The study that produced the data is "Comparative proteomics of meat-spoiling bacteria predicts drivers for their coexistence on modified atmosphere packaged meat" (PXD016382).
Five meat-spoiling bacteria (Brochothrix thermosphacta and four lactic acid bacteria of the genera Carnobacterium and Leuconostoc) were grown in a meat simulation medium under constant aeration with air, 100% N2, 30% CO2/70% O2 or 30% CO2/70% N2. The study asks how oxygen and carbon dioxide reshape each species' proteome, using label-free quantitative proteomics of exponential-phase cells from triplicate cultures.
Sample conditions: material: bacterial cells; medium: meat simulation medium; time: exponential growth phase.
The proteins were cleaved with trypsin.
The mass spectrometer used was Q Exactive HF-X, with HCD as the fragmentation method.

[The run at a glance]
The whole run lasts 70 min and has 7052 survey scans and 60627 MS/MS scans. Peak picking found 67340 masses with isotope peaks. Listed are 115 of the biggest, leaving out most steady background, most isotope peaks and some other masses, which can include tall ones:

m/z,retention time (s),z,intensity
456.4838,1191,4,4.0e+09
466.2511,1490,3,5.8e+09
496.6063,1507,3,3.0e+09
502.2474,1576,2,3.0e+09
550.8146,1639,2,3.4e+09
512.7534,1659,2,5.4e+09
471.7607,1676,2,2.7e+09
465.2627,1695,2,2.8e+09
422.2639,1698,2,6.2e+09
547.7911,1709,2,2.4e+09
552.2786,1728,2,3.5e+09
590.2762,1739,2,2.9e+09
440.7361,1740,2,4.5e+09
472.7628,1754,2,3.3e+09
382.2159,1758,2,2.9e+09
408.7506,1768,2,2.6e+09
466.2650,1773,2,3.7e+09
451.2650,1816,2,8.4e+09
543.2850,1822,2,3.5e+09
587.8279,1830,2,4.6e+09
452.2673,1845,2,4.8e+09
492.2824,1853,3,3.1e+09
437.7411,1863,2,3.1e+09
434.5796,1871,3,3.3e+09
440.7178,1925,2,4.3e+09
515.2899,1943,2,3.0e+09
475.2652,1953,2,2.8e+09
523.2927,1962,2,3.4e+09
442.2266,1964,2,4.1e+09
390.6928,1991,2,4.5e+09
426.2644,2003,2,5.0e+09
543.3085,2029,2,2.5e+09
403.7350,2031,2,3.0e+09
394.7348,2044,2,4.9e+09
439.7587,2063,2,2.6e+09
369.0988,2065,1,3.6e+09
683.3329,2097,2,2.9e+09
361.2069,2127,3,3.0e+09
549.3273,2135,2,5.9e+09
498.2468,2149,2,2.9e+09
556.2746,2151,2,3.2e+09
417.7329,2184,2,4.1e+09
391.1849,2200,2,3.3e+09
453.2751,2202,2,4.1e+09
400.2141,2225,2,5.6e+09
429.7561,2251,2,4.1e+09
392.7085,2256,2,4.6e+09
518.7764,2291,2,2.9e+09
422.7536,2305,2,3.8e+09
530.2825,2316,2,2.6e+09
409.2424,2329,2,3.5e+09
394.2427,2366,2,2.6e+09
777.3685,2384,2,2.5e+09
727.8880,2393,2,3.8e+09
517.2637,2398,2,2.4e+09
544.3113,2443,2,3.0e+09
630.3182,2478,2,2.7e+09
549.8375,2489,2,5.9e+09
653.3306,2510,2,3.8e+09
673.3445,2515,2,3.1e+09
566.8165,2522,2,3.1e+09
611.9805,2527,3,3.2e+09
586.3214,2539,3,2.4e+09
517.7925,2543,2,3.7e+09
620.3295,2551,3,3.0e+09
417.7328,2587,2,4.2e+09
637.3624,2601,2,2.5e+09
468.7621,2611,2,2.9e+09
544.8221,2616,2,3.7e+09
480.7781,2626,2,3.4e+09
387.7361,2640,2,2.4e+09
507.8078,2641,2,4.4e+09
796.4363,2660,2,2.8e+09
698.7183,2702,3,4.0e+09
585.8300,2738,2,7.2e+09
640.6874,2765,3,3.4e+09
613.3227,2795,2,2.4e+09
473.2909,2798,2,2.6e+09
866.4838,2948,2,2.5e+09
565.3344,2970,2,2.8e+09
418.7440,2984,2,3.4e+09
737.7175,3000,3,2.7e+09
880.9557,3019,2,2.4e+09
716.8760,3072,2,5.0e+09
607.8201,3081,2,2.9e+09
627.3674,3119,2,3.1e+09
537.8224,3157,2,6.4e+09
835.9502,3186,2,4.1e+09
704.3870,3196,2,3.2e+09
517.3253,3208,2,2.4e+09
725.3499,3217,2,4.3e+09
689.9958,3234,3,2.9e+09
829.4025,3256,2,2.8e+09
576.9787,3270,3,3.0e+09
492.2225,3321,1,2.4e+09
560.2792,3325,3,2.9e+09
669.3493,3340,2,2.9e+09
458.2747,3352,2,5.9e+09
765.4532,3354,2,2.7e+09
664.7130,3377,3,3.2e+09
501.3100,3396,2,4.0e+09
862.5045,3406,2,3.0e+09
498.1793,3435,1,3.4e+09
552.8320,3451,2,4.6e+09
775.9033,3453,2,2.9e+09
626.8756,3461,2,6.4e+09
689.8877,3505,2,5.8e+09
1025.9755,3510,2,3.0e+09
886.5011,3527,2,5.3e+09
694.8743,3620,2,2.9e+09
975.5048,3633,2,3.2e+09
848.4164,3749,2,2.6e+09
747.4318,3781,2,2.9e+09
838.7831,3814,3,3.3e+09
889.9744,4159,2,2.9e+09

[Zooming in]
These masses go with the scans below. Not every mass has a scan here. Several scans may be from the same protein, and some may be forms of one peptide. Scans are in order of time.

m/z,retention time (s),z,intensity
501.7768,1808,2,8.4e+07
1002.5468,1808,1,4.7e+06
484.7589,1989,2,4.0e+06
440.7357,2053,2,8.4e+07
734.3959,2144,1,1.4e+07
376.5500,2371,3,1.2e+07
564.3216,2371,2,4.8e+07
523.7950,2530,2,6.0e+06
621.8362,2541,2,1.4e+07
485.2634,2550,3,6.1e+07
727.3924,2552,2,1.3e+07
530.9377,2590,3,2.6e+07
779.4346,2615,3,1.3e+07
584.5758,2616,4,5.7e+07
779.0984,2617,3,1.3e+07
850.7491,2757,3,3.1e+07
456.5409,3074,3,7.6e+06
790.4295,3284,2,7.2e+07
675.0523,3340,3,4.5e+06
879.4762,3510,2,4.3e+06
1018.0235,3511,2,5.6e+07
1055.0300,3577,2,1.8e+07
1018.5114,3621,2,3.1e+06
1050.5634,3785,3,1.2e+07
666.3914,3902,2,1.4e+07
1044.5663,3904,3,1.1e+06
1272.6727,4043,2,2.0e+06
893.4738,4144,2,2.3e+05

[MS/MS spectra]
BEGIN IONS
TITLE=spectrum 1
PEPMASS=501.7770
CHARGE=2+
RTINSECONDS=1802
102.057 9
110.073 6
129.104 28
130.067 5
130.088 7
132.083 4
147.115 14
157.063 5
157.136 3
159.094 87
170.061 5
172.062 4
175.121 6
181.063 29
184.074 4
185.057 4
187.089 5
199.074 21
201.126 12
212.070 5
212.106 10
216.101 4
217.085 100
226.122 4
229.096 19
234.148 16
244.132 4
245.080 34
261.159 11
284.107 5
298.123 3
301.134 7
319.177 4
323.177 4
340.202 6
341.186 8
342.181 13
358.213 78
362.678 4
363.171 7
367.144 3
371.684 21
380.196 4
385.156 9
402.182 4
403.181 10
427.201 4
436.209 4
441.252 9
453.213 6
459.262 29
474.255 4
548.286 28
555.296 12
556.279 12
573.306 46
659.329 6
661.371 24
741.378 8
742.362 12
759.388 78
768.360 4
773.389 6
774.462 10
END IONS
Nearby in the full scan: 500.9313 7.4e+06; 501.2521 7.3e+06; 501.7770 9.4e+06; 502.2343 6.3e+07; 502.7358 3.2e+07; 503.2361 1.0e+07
What it could be:
1. NNLITQGSR (90%)
Ions assigned: 175.12 = y1, 319.18 = y3, 548.29 = y5, 661.37 = y6, 774.46 = y7, 229.10 = b2, 342.18 = b3, 212.07 = b2-NH3
Probable second peptide in the scan: DEWNTPNK [z=2] - 147.12 = y1, 245.08 = b2, 261.16 = y2, 358.21 = y3, 459.26 = y4, 573.31 = y5, 759.39 = y6

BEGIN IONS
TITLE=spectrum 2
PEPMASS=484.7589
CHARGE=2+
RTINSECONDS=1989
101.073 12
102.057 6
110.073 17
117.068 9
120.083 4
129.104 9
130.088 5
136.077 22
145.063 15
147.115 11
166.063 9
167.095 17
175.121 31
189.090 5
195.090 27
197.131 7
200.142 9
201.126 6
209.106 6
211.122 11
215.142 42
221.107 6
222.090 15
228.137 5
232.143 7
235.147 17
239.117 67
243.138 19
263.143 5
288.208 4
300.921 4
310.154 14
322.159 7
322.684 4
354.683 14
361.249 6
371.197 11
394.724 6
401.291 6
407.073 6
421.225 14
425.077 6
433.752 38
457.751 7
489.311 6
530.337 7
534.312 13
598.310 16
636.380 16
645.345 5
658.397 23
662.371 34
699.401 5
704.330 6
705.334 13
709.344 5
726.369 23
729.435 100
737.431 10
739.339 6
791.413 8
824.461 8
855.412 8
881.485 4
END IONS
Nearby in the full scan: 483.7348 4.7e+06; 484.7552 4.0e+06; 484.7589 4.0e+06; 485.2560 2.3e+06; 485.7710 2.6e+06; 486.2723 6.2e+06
What it could be:
1. SGSTFQTIK (90%)
Ions assigned: 147.12 = y1, 361.25 = y3, 489.31 = y4, 636.38 = y5, 737.43 = y6, 824.46 = y7, 881.49 = y8, 145.06 = b2, 129.10 = y1-H2O, 130.09 = y1-NH3, 117.07 = a2, 101.07 = immonium Q, 120.08 = immonium F

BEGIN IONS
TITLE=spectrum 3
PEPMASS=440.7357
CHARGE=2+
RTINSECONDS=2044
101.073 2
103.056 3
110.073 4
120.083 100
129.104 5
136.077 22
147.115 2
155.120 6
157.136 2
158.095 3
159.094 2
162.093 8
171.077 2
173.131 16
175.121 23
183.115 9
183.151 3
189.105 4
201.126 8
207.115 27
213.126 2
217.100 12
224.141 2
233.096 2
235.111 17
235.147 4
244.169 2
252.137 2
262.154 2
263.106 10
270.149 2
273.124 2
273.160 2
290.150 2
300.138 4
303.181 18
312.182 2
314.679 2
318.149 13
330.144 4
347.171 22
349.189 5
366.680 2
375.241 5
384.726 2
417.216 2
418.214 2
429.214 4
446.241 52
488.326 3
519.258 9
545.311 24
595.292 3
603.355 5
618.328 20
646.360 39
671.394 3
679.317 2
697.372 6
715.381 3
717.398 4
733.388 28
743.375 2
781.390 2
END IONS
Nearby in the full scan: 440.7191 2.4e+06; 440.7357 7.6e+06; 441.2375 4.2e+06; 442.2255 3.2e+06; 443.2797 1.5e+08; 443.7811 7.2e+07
What it could be:
1. FSTVVGDR (99%)
Ions assigned: 175.12 = y1, 290.15 = y2, 347.17 = y3, 446.24 = y4, 545.31 = y5, 273.16 = y5²⁺, 646.36 = y6, 733.39 = y7, 235.11 = b2, 158.10 = y1-NH3, 273.12 = y2-NH3, 330.14 = y3-NH3, 429.21 = y4-NH3, 314.68 = y6-H2O²⁺, 715.38 = y7-H2O, 217.10 = b2-H2O, 318.15 = b3-H2O, 417.22 = b4-H2O, 207.12 = a2, 173.13 = TV-CO internal, 183.12 = TV-H2O internal, 201.13 = TV internal, 120.08 = immonium F

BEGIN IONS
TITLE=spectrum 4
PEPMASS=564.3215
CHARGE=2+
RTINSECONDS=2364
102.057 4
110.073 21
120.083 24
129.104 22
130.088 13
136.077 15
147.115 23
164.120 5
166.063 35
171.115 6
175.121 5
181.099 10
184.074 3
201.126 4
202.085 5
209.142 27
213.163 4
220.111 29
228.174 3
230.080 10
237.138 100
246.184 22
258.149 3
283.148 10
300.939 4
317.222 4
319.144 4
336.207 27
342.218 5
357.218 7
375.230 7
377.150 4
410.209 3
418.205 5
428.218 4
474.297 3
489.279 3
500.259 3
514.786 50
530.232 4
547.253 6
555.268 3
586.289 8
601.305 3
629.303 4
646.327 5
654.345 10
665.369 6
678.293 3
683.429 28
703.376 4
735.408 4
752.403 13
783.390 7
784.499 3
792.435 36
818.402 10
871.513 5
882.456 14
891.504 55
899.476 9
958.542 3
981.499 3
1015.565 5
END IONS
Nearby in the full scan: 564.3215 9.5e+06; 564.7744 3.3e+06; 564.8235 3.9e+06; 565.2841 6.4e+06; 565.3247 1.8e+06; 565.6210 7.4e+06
What it could be:
1. VHVGNFVEVK (99%)
Ions assigned: 147.12 = y1, 246.18 = y2, 375.23 = y3, 474.30 = y4, 735.41 = y6, 792.44 = y7, 891.50 = y8, 514.79 = y9²⁺, 237.14 = b2, 336.21 = b3, 654.35 = b6, 882.46 = b8, 129.10 = y1-H2O, 130.09 = y1-NH3, 228.17 = y2-H2O, 357.22 = y3-H2O, 209.14 = a2, 319.14 = GNF internal, 102.06 = immonium E, 110.07 = immonium H, 120.08 = immonium F

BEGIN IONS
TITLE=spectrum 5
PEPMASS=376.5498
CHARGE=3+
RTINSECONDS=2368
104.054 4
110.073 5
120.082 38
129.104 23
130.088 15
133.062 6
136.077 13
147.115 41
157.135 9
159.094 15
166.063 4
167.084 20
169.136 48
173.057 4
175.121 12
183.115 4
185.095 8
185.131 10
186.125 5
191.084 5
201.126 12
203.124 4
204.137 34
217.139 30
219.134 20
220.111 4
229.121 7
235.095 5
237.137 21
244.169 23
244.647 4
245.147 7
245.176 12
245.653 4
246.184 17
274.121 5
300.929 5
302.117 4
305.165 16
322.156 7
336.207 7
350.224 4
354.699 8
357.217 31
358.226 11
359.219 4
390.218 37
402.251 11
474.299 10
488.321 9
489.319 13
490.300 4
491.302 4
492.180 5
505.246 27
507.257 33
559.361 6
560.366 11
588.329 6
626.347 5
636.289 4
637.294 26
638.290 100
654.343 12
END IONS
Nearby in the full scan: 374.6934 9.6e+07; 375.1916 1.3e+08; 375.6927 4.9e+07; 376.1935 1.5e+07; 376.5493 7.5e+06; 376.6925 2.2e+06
The same neutral mass as scan 4, in a different charge state and at about the same time. Recurring here: that scan's b2, b3, b6, y1, y2 and y4.
What it could be:
1. VHVGNFVEVK (99%)
Ions assigned: 147.12 = y1, 246.18 = y2, 474.30 = y4, 237.14 = b2, 336.21 = b3, 654.34 = b6, 129.10 = y1-H2O, 130.09 = y1-NH3, 357.22 = y3-H2O, 626.35 = a6, 110.07 = immonium H, 120.08 = immonium F

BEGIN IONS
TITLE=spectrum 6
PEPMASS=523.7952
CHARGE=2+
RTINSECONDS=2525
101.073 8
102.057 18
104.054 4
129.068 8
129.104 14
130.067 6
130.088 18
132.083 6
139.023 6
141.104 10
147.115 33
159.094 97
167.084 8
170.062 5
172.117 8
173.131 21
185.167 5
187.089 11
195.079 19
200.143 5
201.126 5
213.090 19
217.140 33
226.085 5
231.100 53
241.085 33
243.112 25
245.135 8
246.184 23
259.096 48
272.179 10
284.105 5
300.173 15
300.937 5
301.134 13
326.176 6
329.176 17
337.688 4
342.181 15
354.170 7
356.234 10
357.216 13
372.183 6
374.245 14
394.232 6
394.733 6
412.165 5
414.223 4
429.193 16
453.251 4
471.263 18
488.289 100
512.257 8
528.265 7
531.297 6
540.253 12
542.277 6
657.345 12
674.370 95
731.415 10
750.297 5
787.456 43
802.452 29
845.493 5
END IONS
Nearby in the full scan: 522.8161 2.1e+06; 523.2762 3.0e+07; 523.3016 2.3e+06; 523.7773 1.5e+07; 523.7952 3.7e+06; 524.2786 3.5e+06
What it could be:
1. MIASLVQER (90%)
Ions assigned: 531.30 = y4, 731.42 = y6, 802.45 = y7, 245.14 = b2, 217.14 = a2, 104.05 = immonium M

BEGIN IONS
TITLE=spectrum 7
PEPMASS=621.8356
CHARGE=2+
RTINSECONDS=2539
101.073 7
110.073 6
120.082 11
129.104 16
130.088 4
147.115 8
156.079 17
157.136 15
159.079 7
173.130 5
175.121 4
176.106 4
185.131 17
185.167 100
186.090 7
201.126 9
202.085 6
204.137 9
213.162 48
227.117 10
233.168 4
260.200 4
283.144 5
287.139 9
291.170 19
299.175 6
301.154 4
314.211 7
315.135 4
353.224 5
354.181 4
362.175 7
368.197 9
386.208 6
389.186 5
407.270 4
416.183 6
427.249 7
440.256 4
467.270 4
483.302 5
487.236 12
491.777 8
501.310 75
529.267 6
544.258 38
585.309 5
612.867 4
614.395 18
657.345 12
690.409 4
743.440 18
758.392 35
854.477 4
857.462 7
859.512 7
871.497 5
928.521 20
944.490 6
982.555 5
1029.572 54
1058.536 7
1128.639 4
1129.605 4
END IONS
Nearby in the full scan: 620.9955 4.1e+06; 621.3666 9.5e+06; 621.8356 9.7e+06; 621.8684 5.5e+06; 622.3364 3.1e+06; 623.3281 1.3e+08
What it could be:
1. LANSVTIGPYAH (99%)
Ions assigned: 156.08 = y1, 227.12 = y2, 487.24 = y4, 544.26 = y5, 657.35 = y6, 758.39 = y7, 857.46 = y8, 944.49 = y9, 1058.54 = y10, 185.13 = b2, 299.18 = b3, 386.21 = b4, 368.20 = b4-H2O, 467.27 = b5-H2O, 157.14 = a2, 283.14 = NSV-H2O internal, 301.15 = NSV internal, 314.21 = VTI internal, 389.19 = GPYA internal, 110.07 = immonium H

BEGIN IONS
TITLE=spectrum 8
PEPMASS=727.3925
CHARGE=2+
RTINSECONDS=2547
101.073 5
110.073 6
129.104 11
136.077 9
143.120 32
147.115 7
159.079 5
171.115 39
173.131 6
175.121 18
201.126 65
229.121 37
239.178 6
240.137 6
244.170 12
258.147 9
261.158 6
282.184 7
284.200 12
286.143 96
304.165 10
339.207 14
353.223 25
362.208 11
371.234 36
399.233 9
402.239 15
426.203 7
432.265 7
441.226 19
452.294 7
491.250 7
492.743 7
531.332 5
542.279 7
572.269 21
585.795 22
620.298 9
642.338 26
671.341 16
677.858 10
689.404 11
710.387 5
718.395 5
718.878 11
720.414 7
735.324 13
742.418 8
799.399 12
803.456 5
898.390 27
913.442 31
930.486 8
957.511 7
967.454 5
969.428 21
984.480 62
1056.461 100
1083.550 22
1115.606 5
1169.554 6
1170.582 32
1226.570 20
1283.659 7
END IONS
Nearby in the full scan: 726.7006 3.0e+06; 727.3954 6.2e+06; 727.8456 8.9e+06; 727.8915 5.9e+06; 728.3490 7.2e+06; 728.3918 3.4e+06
What it could be:
1. VALSVANQVMHER (99%)
Ions assigned: 175.12 = y1, 304.17 = y2, 441.23 = y3, 572.27 = y4, 671.34 = y5, 799.40 = y6, 913.44 = y7, 984.48 = y8, 492.74 = y8²⁺, 1083.55 = y9, 542.28 = y9²⁺, 1170.58 = y10, 585.80 = y10²⁺, 1283.66 = y11, 642.34 = y11²⁺, 677.86 = y12²⁺, 171.12 = b2, 284.20 = b3, 371.23 = b4, 967.45 = y8-NH3, 353.22 = b4-H2O, 452.29 = b5-H2O, 143.12 = a2, 718.88 = prec-NH3²⁺, 173.13 = LS-CO internal, 201.13 = LS internal, 240.14 = SVA-H2O internal, 258.15 = SVA internal, 101.07 = immonium Q, 110.07 = immonium H
Probable second peptide in the scan: DLGISAYDEETNK [z=2] - 147.12 = y1, 229.12 = b2, 261.16 = y2, 286.14 = b3, 362.21 = y3, 491.25 = y4, 620.30 = y5, 735.32 = y6, 898.39 = y7, 969.43 = y8, 1056.46 = y9, 1169.55 = y10, 1226.57 = y11

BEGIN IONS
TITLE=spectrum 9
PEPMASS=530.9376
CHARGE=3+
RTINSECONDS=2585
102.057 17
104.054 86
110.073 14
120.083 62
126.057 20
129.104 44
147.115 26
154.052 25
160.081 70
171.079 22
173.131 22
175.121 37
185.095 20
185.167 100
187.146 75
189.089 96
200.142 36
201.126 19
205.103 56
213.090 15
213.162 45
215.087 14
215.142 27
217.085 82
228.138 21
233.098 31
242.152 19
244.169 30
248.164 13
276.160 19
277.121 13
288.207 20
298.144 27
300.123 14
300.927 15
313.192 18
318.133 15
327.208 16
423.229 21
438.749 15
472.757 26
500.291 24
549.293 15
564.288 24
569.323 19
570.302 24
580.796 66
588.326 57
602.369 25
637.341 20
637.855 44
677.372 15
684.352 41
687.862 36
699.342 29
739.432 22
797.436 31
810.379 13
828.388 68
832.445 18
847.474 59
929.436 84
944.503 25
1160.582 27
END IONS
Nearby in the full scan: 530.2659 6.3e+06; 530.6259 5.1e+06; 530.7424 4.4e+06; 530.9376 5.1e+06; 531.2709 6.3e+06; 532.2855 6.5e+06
What it could be:
1. SETLSEFIDEHKR (99%)
Ions assigned: 175.12 = y1, 569.32 = y4, 684.35 = y5, 797.44 = y6, 944.50 = y7, 472.76 = y7²⁺, 1160.58 = y9, 580.80 = y9²⁺, 637.34 = y10²⁺, 687.86 = y11²⁺, 217.09 = b2, 318.13 = b3, 276.16 = y4-H2O²⁺, 300.12 = b3-H2O, 189.09 = a2, 102.06 = immonium E, 110.07 = immonium H, 120.08 = immonium F
Probable second peptide in the scan: MTEEFFEK [z=2] - 147.12 = y1, 233.10 = b2, 423.23 = y3, 570.30 = y4, 699.34 = y5, 828.39 = y6, 929.44 = y7

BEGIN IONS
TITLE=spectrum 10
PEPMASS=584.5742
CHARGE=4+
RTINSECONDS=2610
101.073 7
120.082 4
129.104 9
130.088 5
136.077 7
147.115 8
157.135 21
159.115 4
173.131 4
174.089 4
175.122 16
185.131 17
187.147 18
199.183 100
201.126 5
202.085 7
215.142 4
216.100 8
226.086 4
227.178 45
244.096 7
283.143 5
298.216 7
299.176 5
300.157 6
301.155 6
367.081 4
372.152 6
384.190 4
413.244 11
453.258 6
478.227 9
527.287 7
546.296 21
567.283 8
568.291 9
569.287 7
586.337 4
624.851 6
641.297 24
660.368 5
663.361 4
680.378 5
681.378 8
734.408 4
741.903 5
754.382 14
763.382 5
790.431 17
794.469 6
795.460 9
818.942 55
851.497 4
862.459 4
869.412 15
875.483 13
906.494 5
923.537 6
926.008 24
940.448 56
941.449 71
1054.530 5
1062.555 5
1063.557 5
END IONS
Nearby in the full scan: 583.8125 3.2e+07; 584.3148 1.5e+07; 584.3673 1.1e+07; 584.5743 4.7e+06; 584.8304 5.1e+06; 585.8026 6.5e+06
What it could be:
1. LANSVTIGPYAHLRPQANLGDK (99%)
Ions assigned: 147.12 = y1, 546.30 = y5, 624.85 = y11²⁺, 660.37 = y12²⁺, 741.90 = y13²⁺, 790.43 = y14²⁺, 527.29 = y14³⁺, 818.94 = y15²⁺, 875.48 = y16²⁺, 926.01 = y17²⁺, 185.13 = b2, 299.18 = b3, 129.10 = y1-H2O, 130.09 = y1-NH3, 301.16 = y3-H2O, 157.14 = a2, 101.07 = immonium Q, 136.08 = immonium Y

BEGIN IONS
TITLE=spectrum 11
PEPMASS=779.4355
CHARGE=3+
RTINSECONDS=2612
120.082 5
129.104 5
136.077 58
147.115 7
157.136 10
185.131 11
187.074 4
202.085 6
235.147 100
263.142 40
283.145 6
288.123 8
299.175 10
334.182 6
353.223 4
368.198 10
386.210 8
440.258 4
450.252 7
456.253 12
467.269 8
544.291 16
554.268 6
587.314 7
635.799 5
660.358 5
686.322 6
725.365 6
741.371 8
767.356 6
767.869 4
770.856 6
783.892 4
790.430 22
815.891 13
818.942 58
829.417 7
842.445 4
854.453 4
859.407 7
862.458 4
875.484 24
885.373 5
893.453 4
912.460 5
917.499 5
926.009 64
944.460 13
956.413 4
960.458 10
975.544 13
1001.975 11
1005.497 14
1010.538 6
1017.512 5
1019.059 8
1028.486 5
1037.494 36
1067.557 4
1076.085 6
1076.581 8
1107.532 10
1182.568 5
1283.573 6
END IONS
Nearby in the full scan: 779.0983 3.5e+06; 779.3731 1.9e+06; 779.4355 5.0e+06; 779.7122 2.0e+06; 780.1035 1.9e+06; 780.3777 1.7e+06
What it could be:
1. LANSVTIGPYAHLRPQANLGDK as its M+1 isotope (90%)
Ions assigned: 147.12 = y1, 842.45 = y8, 790.43 = y14²⁺, 818.94 = y15²⁺, 875.48 = y16²⁺, 926.01 = y17²⁺, 975.54 = y18²⁺, 1019.06 = y19²⁺, 1076.09 = y20²⁺, 185.13 = b2, 299.18 = b3, 386.21 = b4, 129.10 = y1-H2O, 917.50 = y17-NH3²⁺, 1010.54 = y19-NH3²⁺, 368.20 = b4-H2O, 467.27 = b5-H2O, 157.14 = a2, 202.09 = NS internal, 136.08 = immonium Y, 1076.58 = y20²⁺+i

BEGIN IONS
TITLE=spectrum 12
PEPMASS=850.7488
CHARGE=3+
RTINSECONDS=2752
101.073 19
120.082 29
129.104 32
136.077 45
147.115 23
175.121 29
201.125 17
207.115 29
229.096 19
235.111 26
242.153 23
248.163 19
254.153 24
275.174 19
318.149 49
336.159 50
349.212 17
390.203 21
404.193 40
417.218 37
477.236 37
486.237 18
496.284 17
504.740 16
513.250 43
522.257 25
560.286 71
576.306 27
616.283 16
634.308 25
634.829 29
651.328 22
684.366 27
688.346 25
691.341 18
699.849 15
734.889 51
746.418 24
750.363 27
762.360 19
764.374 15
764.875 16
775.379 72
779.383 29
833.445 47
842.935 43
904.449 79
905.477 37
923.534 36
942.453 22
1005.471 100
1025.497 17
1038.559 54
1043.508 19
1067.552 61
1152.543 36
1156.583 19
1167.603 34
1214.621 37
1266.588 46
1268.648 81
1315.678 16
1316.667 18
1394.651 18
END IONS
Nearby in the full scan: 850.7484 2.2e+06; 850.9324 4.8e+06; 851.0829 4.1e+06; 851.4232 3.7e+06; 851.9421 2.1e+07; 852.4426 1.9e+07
What it could be:
1. QSGHQIGAYTLQNFTESQGVNDR (99%)
Ions assigned: 175.12 = y1, 404.19 = y3, 560.29 = y5, 688.35 = y6, 775.38 = y7, 1005.47 = y9, 1152.54 = y10, 1266.59 = y11, 1394.65 = y12, 651.33 = b6, 779.38 = b8, 942.45 = b9, 1043.51 = b10, 522.26 = b10²⁺, 1156.58 = b11, 699.85 = b13²⁺, 486.24 = y4-NH3, 336.16 = y6-NH3²⁺, 634.31 = b6-NH3, 762.36 = b8-NH3, 1025.50 = b10-H2O, 513.25 = b10-H2O²⁺, 691.34 = b13-NH3²⁺, 764.37 = b14-H2O²⁺, 764.88 = b14-NH3²⁺, 101.07 = a1, 207.12 = AY-CO internal, 235.11 = AY internal, 242.15 = QI internal, 120.08 = immonium F, 136.08 = immonium Y

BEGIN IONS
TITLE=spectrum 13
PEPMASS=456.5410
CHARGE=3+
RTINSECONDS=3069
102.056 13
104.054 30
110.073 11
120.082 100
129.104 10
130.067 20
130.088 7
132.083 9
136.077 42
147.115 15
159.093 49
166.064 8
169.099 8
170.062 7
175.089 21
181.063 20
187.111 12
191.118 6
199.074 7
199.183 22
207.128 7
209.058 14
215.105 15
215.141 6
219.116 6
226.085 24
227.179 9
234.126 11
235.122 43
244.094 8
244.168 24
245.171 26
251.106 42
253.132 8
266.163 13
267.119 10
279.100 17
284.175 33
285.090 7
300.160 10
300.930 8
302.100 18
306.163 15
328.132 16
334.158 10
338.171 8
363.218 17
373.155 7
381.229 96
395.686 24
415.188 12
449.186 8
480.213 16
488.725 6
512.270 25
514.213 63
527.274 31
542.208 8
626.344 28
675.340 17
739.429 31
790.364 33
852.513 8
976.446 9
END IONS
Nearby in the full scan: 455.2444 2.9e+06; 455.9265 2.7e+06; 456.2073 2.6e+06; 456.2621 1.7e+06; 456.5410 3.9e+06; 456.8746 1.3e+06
What it could be:
1. ENFWDYMPHK as its M+1 isotope (99%)
Ions assigned: 147.12 = y1, 284.18 = y2, 381.23 = y3, 191.12 = y3²⁺, 512.27 = y4, 675.34 = y5, 338.17 = y5²⁺, 790.36 = y6, 395.69 = y6²⁺, 976.45 = y7, 488.73 = y7²⁺, 244.09 = b2, 129.10 = y1-H2O, 130.09 = y1-NH3, 266.16 = y2-H2O, 363.22 = y3-H2O, 480.21 = y7-NH3²⁺, 226.09 = b2-H2O, 373.16 = b3-H2O, 102.06 = a1, 207.13 = PH-CO internal, 235.12 = PH internal, 251.11 = DY-CO internal, 279.10 = DY internal, 306.16 = FW-CO internal, 334.16 = FW internal, 449.19 = FWD internal, 104.05 = immonium M, 110.07 = immonium H, 120.08 = immonium F, 136.08 = immonium Y, 159.09 = immonium W

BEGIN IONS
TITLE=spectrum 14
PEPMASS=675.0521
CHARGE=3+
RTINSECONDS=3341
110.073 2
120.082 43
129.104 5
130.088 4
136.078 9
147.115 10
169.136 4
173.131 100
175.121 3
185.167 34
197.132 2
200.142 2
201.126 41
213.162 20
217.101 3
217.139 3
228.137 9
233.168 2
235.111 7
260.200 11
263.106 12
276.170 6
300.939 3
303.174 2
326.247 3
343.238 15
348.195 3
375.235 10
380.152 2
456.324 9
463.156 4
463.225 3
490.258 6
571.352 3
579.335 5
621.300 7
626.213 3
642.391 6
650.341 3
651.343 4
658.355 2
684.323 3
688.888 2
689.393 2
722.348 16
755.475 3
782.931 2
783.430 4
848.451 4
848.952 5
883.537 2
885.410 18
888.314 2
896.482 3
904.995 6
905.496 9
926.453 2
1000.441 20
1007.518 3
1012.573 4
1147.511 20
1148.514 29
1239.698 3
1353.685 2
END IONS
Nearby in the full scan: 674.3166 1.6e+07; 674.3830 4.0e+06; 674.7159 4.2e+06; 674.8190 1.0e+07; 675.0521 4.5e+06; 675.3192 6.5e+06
What it could be:
1. LVIMTSHNIEQLADLPVK as its M+2 isotope (99%)
Ions assigned: 147.12 = y1, 343.24 = y3, 456.32 = y4, 571.35 = y5, 642.39 = y6, 755.48 = y7, 883.54 = y8, 1012.57 = y9, 688.89 = y12²⁺, 782.93 = y14²⁺, 848.45 = y15²⁺, 905.00 = y16²⁺, 213.16 = b2, 326.25 = b3, 896.48 = b8, 129.10 = y1-H2O, 130.09 = y1-NH3, 185.17 = a2, 110.07 = immonium H, 689.39 = y12²⁺+i, 783.43 = y14²⁺+i, 848.95 = y15²⁺+i, 905.50 = y16²⁺+i

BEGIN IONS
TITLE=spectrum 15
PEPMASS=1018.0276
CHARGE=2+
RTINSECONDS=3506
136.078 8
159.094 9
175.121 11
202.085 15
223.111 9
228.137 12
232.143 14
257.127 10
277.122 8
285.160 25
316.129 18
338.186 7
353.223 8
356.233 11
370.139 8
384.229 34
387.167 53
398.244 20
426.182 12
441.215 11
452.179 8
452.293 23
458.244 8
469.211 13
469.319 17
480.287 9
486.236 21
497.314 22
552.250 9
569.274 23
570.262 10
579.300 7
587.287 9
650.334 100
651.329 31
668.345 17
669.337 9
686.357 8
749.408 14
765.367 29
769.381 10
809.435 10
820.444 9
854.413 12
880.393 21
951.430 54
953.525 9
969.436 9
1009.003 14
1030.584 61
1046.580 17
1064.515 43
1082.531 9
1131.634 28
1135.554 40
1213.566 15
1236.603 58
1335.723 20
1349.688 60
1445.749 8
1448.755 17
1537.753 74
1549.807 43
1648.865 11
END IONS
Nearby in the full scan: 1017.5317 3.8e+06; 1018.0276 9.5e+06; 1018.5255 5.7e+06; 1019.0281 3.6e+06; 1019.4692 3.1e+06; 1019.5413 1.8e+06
What it could be:
1. SNNAVTVLTAIADDPTGYGR (90%)
Ions assigned: 175.12 = y1, 232.14 = y2, 650.33 = y6, 765.37 = y7, 880.39 = y8, 951.43 = y9, 1064.52 = y10, 1135.55 = y11, 1236.60 = y12, 1349.69 = y13, 1448.76 = y14, 1549.81 = y15, 1648.87 = y16, 202.09 = b2, 316.13 = b3, 387.17 = b4, 486.24 = b5, 587.29 = b6, 686.36 = b7, 370.14 = b4-NH3, 469.21 = b5-NH3, 569.27 = b6-H2O, 570.26 = b6-NH3, 668.35 = b7-H2O, 953.53 = b10-H2O, 458.24 = a5, 285.16 = NAV internal, 136.08 = immonium Y

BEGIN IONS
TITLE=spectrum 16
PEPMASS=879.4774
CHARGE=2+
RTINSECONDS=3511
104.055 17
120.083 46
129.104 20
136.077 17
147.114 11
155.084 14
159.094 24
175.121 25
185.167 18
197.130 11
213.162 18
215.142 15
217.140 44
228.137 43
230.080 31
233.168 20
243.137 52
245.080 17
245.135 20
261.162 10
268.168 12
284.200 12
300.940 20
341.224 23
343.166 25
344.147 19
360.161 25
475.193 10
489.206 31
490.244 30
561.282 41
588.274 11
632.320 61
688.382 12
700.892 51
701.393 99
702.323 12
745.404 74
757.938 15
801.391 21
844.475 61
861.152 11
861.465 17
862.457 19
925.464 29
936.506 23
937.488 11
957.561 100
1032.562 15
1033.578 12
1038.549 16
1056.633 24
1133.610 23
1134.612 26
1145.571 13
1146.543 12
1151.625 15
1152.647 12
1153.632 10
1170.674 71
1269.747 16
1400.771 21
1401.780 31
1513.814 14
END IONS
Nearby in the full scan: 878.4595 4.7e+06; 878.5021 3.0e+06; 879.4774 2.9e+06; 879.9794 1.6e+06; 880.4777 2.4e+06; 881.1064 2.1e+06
What it could be:
1. MIDEVNVLVLAAGNGSR (99%)
Ions assigned: 175.12 = y1, 490.24 = y5, 561.28 = y6, 632.32 = y7, 745.40 = y8, 844.48 = y9, 957.56 = y10, 1056.63 = y11, 1170.67 = y12, 1269.75 = y13, 1513.81 = y15, 245.14 = b2, 360.16 = b3, 489.21 = b4, 588.27 = b5, 702.32 = b6, 801.39 = b7, 217.14 = a2, 185.17 = VL-CO internal, 213.16 = VL internal, 245.08 = DE internal, 284.20 = VLA internal, 343.17 = EVN internal, 344.15 = DEV internal, 104.06 = immonium M

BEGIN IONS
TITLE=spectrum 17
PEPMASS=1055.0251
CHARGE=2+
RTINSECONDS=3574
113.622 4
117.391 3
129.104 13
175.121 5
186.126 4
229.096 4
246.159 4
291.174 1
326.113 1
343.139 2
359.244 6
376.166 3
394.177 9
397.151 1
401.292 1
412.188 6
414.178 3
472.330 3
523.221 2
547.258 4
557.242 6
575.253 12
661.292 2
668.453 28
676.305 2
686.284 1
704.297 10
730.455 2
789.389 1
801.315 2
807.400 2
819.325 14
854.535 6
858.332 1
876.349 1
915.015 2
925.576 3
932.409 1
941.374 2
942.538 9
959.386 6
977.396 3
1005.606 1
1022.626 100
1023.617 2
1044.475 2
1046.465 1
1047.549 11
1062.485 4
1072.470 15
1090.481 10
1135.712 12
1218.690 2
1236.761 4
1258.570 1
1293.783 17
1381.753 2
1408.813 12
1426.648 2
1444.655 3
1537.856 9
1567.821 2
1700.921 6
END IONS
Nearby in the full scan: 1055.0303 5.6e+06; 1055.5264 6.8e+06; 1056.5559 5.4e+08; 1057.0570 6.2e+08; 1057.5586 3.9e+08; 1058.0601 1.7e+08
What it could be:
1. NNNAQGEYYLPDTLDILR (90%)
Ions assigned: 175.12 = y1, 401.29 = y3, 730.46 = y6, 942.54 = y8, 1218.69 = y10, 1381.75 = y11, 1567.82 = y13, 229.10 = b2, 343.14 = b3, 414.18 = b4, 326.11 = b3-NH3, 397.15 = b4-NH3

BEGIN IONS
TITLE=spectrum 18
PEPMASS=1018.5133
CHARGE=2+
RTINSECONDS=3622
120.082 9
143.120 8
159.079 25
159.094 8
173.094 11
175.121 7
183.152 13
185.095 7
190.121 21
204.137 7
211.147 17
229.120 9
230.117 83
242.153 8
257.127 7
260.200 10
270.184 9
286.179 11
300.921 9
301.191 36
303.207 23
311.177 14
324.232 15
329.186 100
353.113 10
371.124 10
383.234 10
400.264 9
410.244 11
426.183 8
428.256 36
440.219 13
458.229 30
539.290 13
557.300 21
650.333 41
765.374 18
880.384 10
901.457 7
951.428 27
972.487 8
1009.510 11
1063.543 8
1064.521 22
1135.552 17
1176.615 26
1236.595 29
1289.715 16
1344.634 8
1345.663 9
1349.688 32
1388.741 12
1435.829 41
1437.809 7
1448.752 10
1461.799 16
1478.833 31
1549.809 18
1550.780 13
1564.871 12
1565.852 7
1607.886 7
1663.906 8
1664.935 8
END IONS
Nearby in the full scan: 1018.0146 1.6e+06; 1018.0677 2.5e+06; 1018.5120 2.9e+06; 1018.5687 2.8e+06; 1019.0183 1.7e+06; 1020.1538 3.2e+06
Compared with scan 15, the neutral mass is about 0.97 Da heavier. Shared peaks include scan 15's y8, y9, y10, y11, y12, y13, y14 and y15.
What it could be:
1. SN(+0.98)NAVTVLTAIADDPTGYGR (75%)
2. SNN(+0.98)AVTVLTAIADDPTGYGR (20%)
The site of the modification is ambiguous.
Ions assigned for the leading candidate: 175.12 = y1, 650.33 = y6, 765.37 = y7, 880.38 = y8, 951.43 = y9, 1064.52 = y10, 1135.55 = y11, 1236.60 = y12, 1349.69 = y13, 1448.75 = y14, 1549.81 = y15, 901.46 = b9, 371.12 = b4-NH3, 1009.51 = prec-H2O²⁺, 286.18 = LTA internal

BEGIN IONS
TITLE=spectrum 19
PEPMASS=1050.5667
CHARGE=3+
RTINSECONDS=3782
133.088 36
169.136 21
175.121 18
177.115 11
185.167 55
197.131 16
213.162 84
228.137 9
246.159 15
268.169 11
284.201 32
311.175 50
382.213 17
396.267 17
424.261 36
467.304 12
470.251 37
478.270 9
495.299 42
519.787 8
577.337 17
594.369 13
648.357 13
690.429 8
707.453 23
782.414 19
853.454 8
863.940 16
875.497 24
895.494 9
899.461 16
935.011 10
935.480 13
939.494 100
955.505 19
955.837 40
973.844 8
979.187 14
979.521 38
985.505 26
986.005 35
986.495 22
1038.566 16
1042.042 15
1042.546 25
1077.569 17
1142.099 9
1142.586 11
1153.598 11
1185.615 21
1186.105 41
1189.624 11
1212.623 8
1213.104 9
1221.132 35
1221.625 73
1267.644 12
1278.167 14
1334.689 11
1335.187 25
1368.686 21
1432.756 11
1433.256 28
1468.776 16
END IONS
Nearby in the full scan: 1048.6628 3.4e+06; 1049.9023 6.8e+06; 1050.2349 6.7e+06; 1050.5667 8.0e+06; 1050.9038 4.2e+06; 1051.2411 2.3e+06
What it could be:
1. IVAPVNIASEAITAAGSTITNDVPGHAM(+15.99)AIAR as its M+2 isotope (98%)
Ions assigned: 175.12 = y1, 246.16 = y2, 648.36 = y6, 939.49 = y9, 470.25 = y9²⁺, 1038.57 = y10, 519.79 = y10²⁺, 1153.60 = y11, 1267.64 = y12, 1368.69 = y13, 863.94 = y17²⁺, 899.46 = y18²⁺, 985.51 = y20²⁺, 1042.04 = y21²⁺, 1077.57 = y22²⁺, 1142.10 = y23²⁺, 1185.62 = y24²⁺, 1221.13 = y25²⁺, 1334.69 = y27²⁺, 1432.76 = y29²⁺, 955.51 = y29³⁺, 979.19 = y30³⁺, 213.16 = b2, 284.20 = b3, 594.37 = b6, 707.45 = b7, 875.50 = y9-CH4SO, 577.34 = b6-NH3, 690.43 = b7-NH3, 185.17 = a2, 169.14 = PV-CO internal, 197.13 = PV internal, 228.14 = NI internal, 268.17 = VAP internal, 311.18 = PVN internal, 382.21 = APVN internal, 424.26 = PVNI internal, 495.30 = PVNIA internal, 955.84 = y29³⁺+i, 979.52 = y30³⁺+i, 986.01 = y20²⁺+i, 1042.55 = y21²⁺+i, 1221.63 = y25²⁺+i, 1335.19 = y27²⁺+i, 1433.26 = y29²⁺+i

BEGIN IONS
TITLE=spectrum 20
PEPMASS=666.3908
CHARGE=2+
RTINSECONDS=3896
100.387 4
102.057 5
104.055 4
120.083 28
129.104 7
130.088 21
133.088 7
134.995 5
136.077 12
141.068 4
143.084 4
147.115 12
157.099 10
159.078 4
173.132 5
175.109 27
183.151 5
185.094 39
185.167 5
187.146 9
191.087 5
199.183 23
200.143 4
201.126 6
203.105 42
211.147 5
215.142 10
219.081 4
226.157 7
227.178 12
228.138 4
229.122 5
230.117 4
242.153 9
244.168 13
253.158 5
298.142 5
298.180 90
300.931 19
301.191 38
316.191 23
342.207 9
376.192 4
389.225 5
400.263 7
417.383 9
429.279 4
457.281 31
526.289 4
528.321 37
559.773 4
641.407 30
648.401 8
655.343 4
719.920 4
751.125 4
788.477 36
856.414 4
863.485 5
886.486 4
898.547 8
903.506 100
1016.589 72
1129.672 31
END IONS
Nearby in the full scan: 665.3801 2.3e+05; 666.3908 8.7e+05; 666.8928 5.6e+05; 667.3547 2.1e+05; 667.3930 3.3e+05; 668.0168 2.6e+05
What it could be:
1. TTLLDFIAGVGPK (99%)
Ions assigned: 147.12 = y1, 244.17 = y2, 301.19 = y3, 400.26 = y4, 457.28 = y5, 528.32 = y6, 641.41 = y7, 788.48 = y8, 903.51 = y9, 1016.59 = y10, 1129.67 = y11, 203.11 = b2, 316.19 = b3, 429.28 = b4, 129.10 = y1-H2O, 130.09 = y1-NH3, 226.16 = y2-H2O, 886.49 = y9-NH3, 185.09 = b2-H2O, 298.18 = b3-H2O, 526.29 = b5-H2O, 175.11 = a2, 157.10 = GV internal, 187.15 = TL-CO internal, 199.18 = LL-CO internal, 201.13 = LD-CO internal, 215.14 = TL internal, 227.18 = LL internal, 228.14 = AGV internal, 229.12 = LD internal, 242.15 = IAG internal, 342.21 = LLD internal, 376.19 = LDF internal, 389.23 = FIAG internal, 120.08 = immonium F

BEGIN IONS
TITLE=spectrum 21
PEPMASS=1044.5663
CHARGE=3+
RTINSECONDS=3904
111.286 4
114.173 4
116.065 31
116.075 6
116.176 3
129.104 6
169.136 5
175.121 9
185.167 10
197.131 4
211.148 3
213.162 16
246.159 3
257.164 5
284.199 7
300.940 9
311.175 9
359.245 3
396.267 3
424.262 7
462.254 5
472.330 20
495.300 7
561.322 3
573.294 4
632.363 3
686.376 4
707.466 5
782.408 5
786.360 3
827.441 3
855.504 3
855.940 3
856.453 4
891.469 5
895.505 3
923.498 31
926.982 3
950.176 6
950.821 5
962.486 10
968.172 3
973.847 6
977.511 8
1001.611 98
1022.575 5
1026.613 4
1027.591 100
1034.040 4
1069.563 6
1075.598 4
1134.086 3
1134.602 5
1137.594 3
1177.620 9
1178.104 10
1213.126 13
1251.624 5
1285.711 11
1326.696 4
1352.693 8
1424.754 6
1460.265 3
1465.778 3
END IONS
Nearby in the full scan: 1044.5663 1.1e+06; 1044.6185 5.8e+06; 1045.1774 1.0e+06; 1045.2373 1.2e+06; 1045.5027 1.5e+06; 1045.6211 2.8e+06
What it could be:
1. IVAPVNIASEAITAAGSTITNDVPGHAMAIAR (99%)
Ions assigned: 175.12 = y1, 246.16 = y2, 359.25 = y3, 561.32 = y5, 632.36 = y6, 923.50 = y9, 462.25 = y9²⁺, 1022.58 = y10, 1137.59 = y11, 1251.62 = y12, 1352.69 = y13, 1465.78 = y14, 827.44 = y16²⁺, 855.94 = y17²⁺, 891.47 = y18²⁺, 926.98 = y19²⁺, 977.51 = y20²⁺, 1034.04 = y21²⁺, 1069.56 = y22²⁺, 1134.09 = y23²⁺, 1177.62 = y24²⁺, 1213.13 = y25²⁺, 1326.70 = y27²⁺, 1424.75 = y29²⁺, 950.18 = y29³⁺, 1460.27 = y30²⁺, 973.85 = y30³⁺, 213.16 = b2, 284.20 = b3, 707.47 = b7, 185.17 = a2, 311.18 = PVN internal, 424.26 = PVNI internal, 495.30 = PVNIA internal

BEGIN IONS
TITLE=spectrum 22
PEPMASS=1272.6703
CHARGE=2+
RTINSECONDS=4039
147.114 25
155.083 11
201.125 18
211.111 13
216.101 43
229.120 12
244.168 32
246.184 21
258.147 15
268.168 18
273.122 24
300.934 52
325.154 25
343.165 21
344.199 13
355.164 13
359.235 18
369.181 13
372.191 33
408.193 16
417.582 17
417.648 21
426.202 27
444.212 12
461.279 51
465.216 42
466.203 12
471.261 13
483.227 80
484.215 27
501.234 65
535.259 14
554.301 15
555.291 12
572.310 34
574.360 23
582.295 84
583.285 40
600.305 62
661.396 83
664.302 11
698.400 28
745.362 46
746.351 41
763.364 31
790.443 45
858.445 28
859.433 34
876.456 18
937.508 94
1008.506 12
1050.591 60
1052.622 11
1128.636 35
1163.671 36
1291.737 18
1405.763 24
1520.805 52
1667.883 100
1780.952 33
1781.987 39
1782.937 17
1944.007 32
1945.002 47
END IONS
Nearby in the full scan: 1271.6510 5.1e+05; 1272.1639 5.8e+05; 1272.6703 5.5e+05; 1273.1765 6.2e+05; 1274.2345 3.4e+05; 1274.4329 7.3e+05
What it could be:
1. EVNTGVYIFDNQLLFESLSQVK as its M+1 isotope (99%)
Ions assigned: 147.11 = y1, 246.18 = y2, 461.28 = y4, 574.36 = y5, 661.40 = y6, 790.44 = y7, 937.51 = y8, 1050.59 = y9, 1163.67 = y10, 1291.74 = y11, 1405.76 = y12, 1520.81 = y13, 1667.88 = y14, 1780.95 = y15, 1944.01 = y16, 229.12 = b2, 343.17 = b3, 444.21 = b4, 501.23 = b5, 600.31 = b6, 763.36 = b7, 876.46 = b8, 211.11 = b2-H2O, 325.15 = b3-H2O, 426.20 = b4-H2O, 483.23 = b5-H2O, 484.22 = b5-NH3, 582.30 = b6-H2O, 583.29 = b6-NH3, 745.36 = b7-H2O, 746.35 = b7-NH3, 858.45 = b8-H2O, 859.43 = b8-NH3, 201.13 = a2, 572.31 = a6, 216.10 = NT internal, 258.15 = TGV internal, 273.12 = NTG internal, 372.19 = VNTG internal, 1945.00 = y16+i

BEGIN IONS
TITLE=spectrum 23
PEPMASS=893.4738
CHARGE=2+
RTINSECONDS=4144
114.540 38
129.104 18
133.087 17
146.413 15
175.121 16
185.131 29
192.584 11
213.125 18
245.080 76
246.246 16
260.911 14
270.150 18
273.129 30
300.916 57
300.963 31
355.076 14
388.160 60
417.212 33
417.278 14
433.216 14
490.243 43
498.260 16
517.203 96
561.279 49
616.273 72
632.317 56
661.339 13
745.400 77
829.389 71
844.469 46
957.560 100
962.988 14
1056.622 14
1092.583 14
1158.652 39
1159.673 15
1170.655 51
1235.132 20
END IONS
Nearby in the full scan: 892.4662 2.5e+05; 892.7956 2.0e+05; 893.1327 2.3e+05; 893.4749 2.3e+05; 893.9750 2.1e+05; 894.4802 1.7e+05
Compared with scan 16, this peptide measures about 27.99 Da heavier. The peaks in common include that scan's y5, y6, y7, y8, y9, y10, y11 and y12. Shifted by that mass: scan 16's b2 to 273.13, b3 to 388.16, b4 to 517.20, b5 to 616.27, b7 to 829.39.
What it could be:
1. (+27.99)-MIDEVNVLVLAAGNGSR (90%)
Ions assigned: 175.12 = y1, 433.22 = y4, 490.24 = y5, 561.28 = y6, 632.32 = y7, 745.40 = y8, 844.47 = y9, 957.56 = y10, 1056.62 = y11, 1170.66 = y12, 273.13 = b2, 388.16 = b3, 517.20 = b4, 616.27 = b5, 829.39 = b7, 185.13 = LA internal, 245.08 = DE internal

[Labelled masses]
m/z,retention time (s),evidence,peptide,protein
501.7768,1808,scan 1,NNLITQGSR,glmU
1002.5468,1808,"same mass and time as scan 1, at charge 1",NNLITQGSR,glmU
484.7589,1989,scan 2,SGSTFQTIK,ATP-binding cassette domain-containing protein (A0AB35FZ77)
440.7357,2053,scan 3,FSTVVGDR,glmU
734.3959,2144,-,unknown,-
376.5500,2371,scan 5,VHVGNFVEVK,glmU
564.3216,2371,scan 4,VHVGNFVEVK,glmU
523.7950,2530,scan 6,MIASLVQER,ATP-binding cassette domain-containing protein (A0AB35FZ77)
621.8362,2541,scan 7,LANSVTIGPYAH,glmU
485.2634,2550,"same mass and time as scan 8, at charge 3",VALSVANQVMHER,glmU
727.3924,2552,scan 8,VALSVANQVMHER,glmU
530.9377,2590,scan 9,SETLSEFIDEHKR,a variant or close relative of glmU
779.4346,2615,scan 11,LANSVTIGPYAHLRPQANLGDK as its M+1 isotope,glmU
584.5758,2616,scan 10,LANSVTIGPYAHLRPQANLGDK,glmU
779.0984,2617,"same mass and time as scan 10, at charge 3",LANSVTIGPYAHLRPQANLGDK,glmU
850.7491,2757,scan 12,QSGHQIGAYTLQNFTESQGVNDR,glmU
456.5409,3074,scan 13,ENFWDYMPHK as its M+1 isotope,glmU
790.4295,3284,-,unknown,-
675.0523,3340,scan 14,LVIMTSHNIEQLADLPVK as its M+2 isotope,ATP-binding cassette domain-containing protein (A0AB35FZ77)
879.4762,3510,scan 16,MIDEVNVLVLAAGNGSR,glmU
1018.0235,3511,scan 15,SNNAVTVLTAIADDPTGYGR,glmU
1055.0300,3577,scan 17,NNNAQGEYYLPDTLDILR,glmU
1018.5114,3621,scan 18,SN(+0.98)NAVTVLTAIADDPTGYGR (site uncertain),glmU
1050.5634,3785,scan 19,IVAPVNIASEAITAAGSTITNDVPGHAM(+15.99)AIAR as its M+2 isotope,glmU
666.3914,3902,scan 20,TTLLDFIAGVGPK,ATP-binding cassette domain-containing protein (A0AB35FZ77)
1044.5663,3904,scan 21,IVAPVNIASEAITAAGSTITNDVPGHAMAIAR,glmU
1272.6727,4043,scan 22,EVNTGVYIFDNQLLFESLSQVK as its M+1 isotope,glmU
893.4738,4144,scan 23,(+27.99)-MIDEVNVLVLAAGNGSR,glmU

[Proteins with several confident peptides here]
- Scans 1, 3, 4, 5, 7, 8, 9, 10, 11, 12, 13, 15, 16, 17, 18, 19, 21, 22 and 23: 14 peptides of Bifunctional protein GlmU (glmU, A0AB35G1A0) or of its close relatives.
- Scans 2, 6, 14 and 20: 4 peptides of ATP-binding cassette domain-containing protein (KII88_05060, A0AB35FZ77). These scans cover residues 40-52, 100-108, 164-172 and 175-192 of its 197 residues.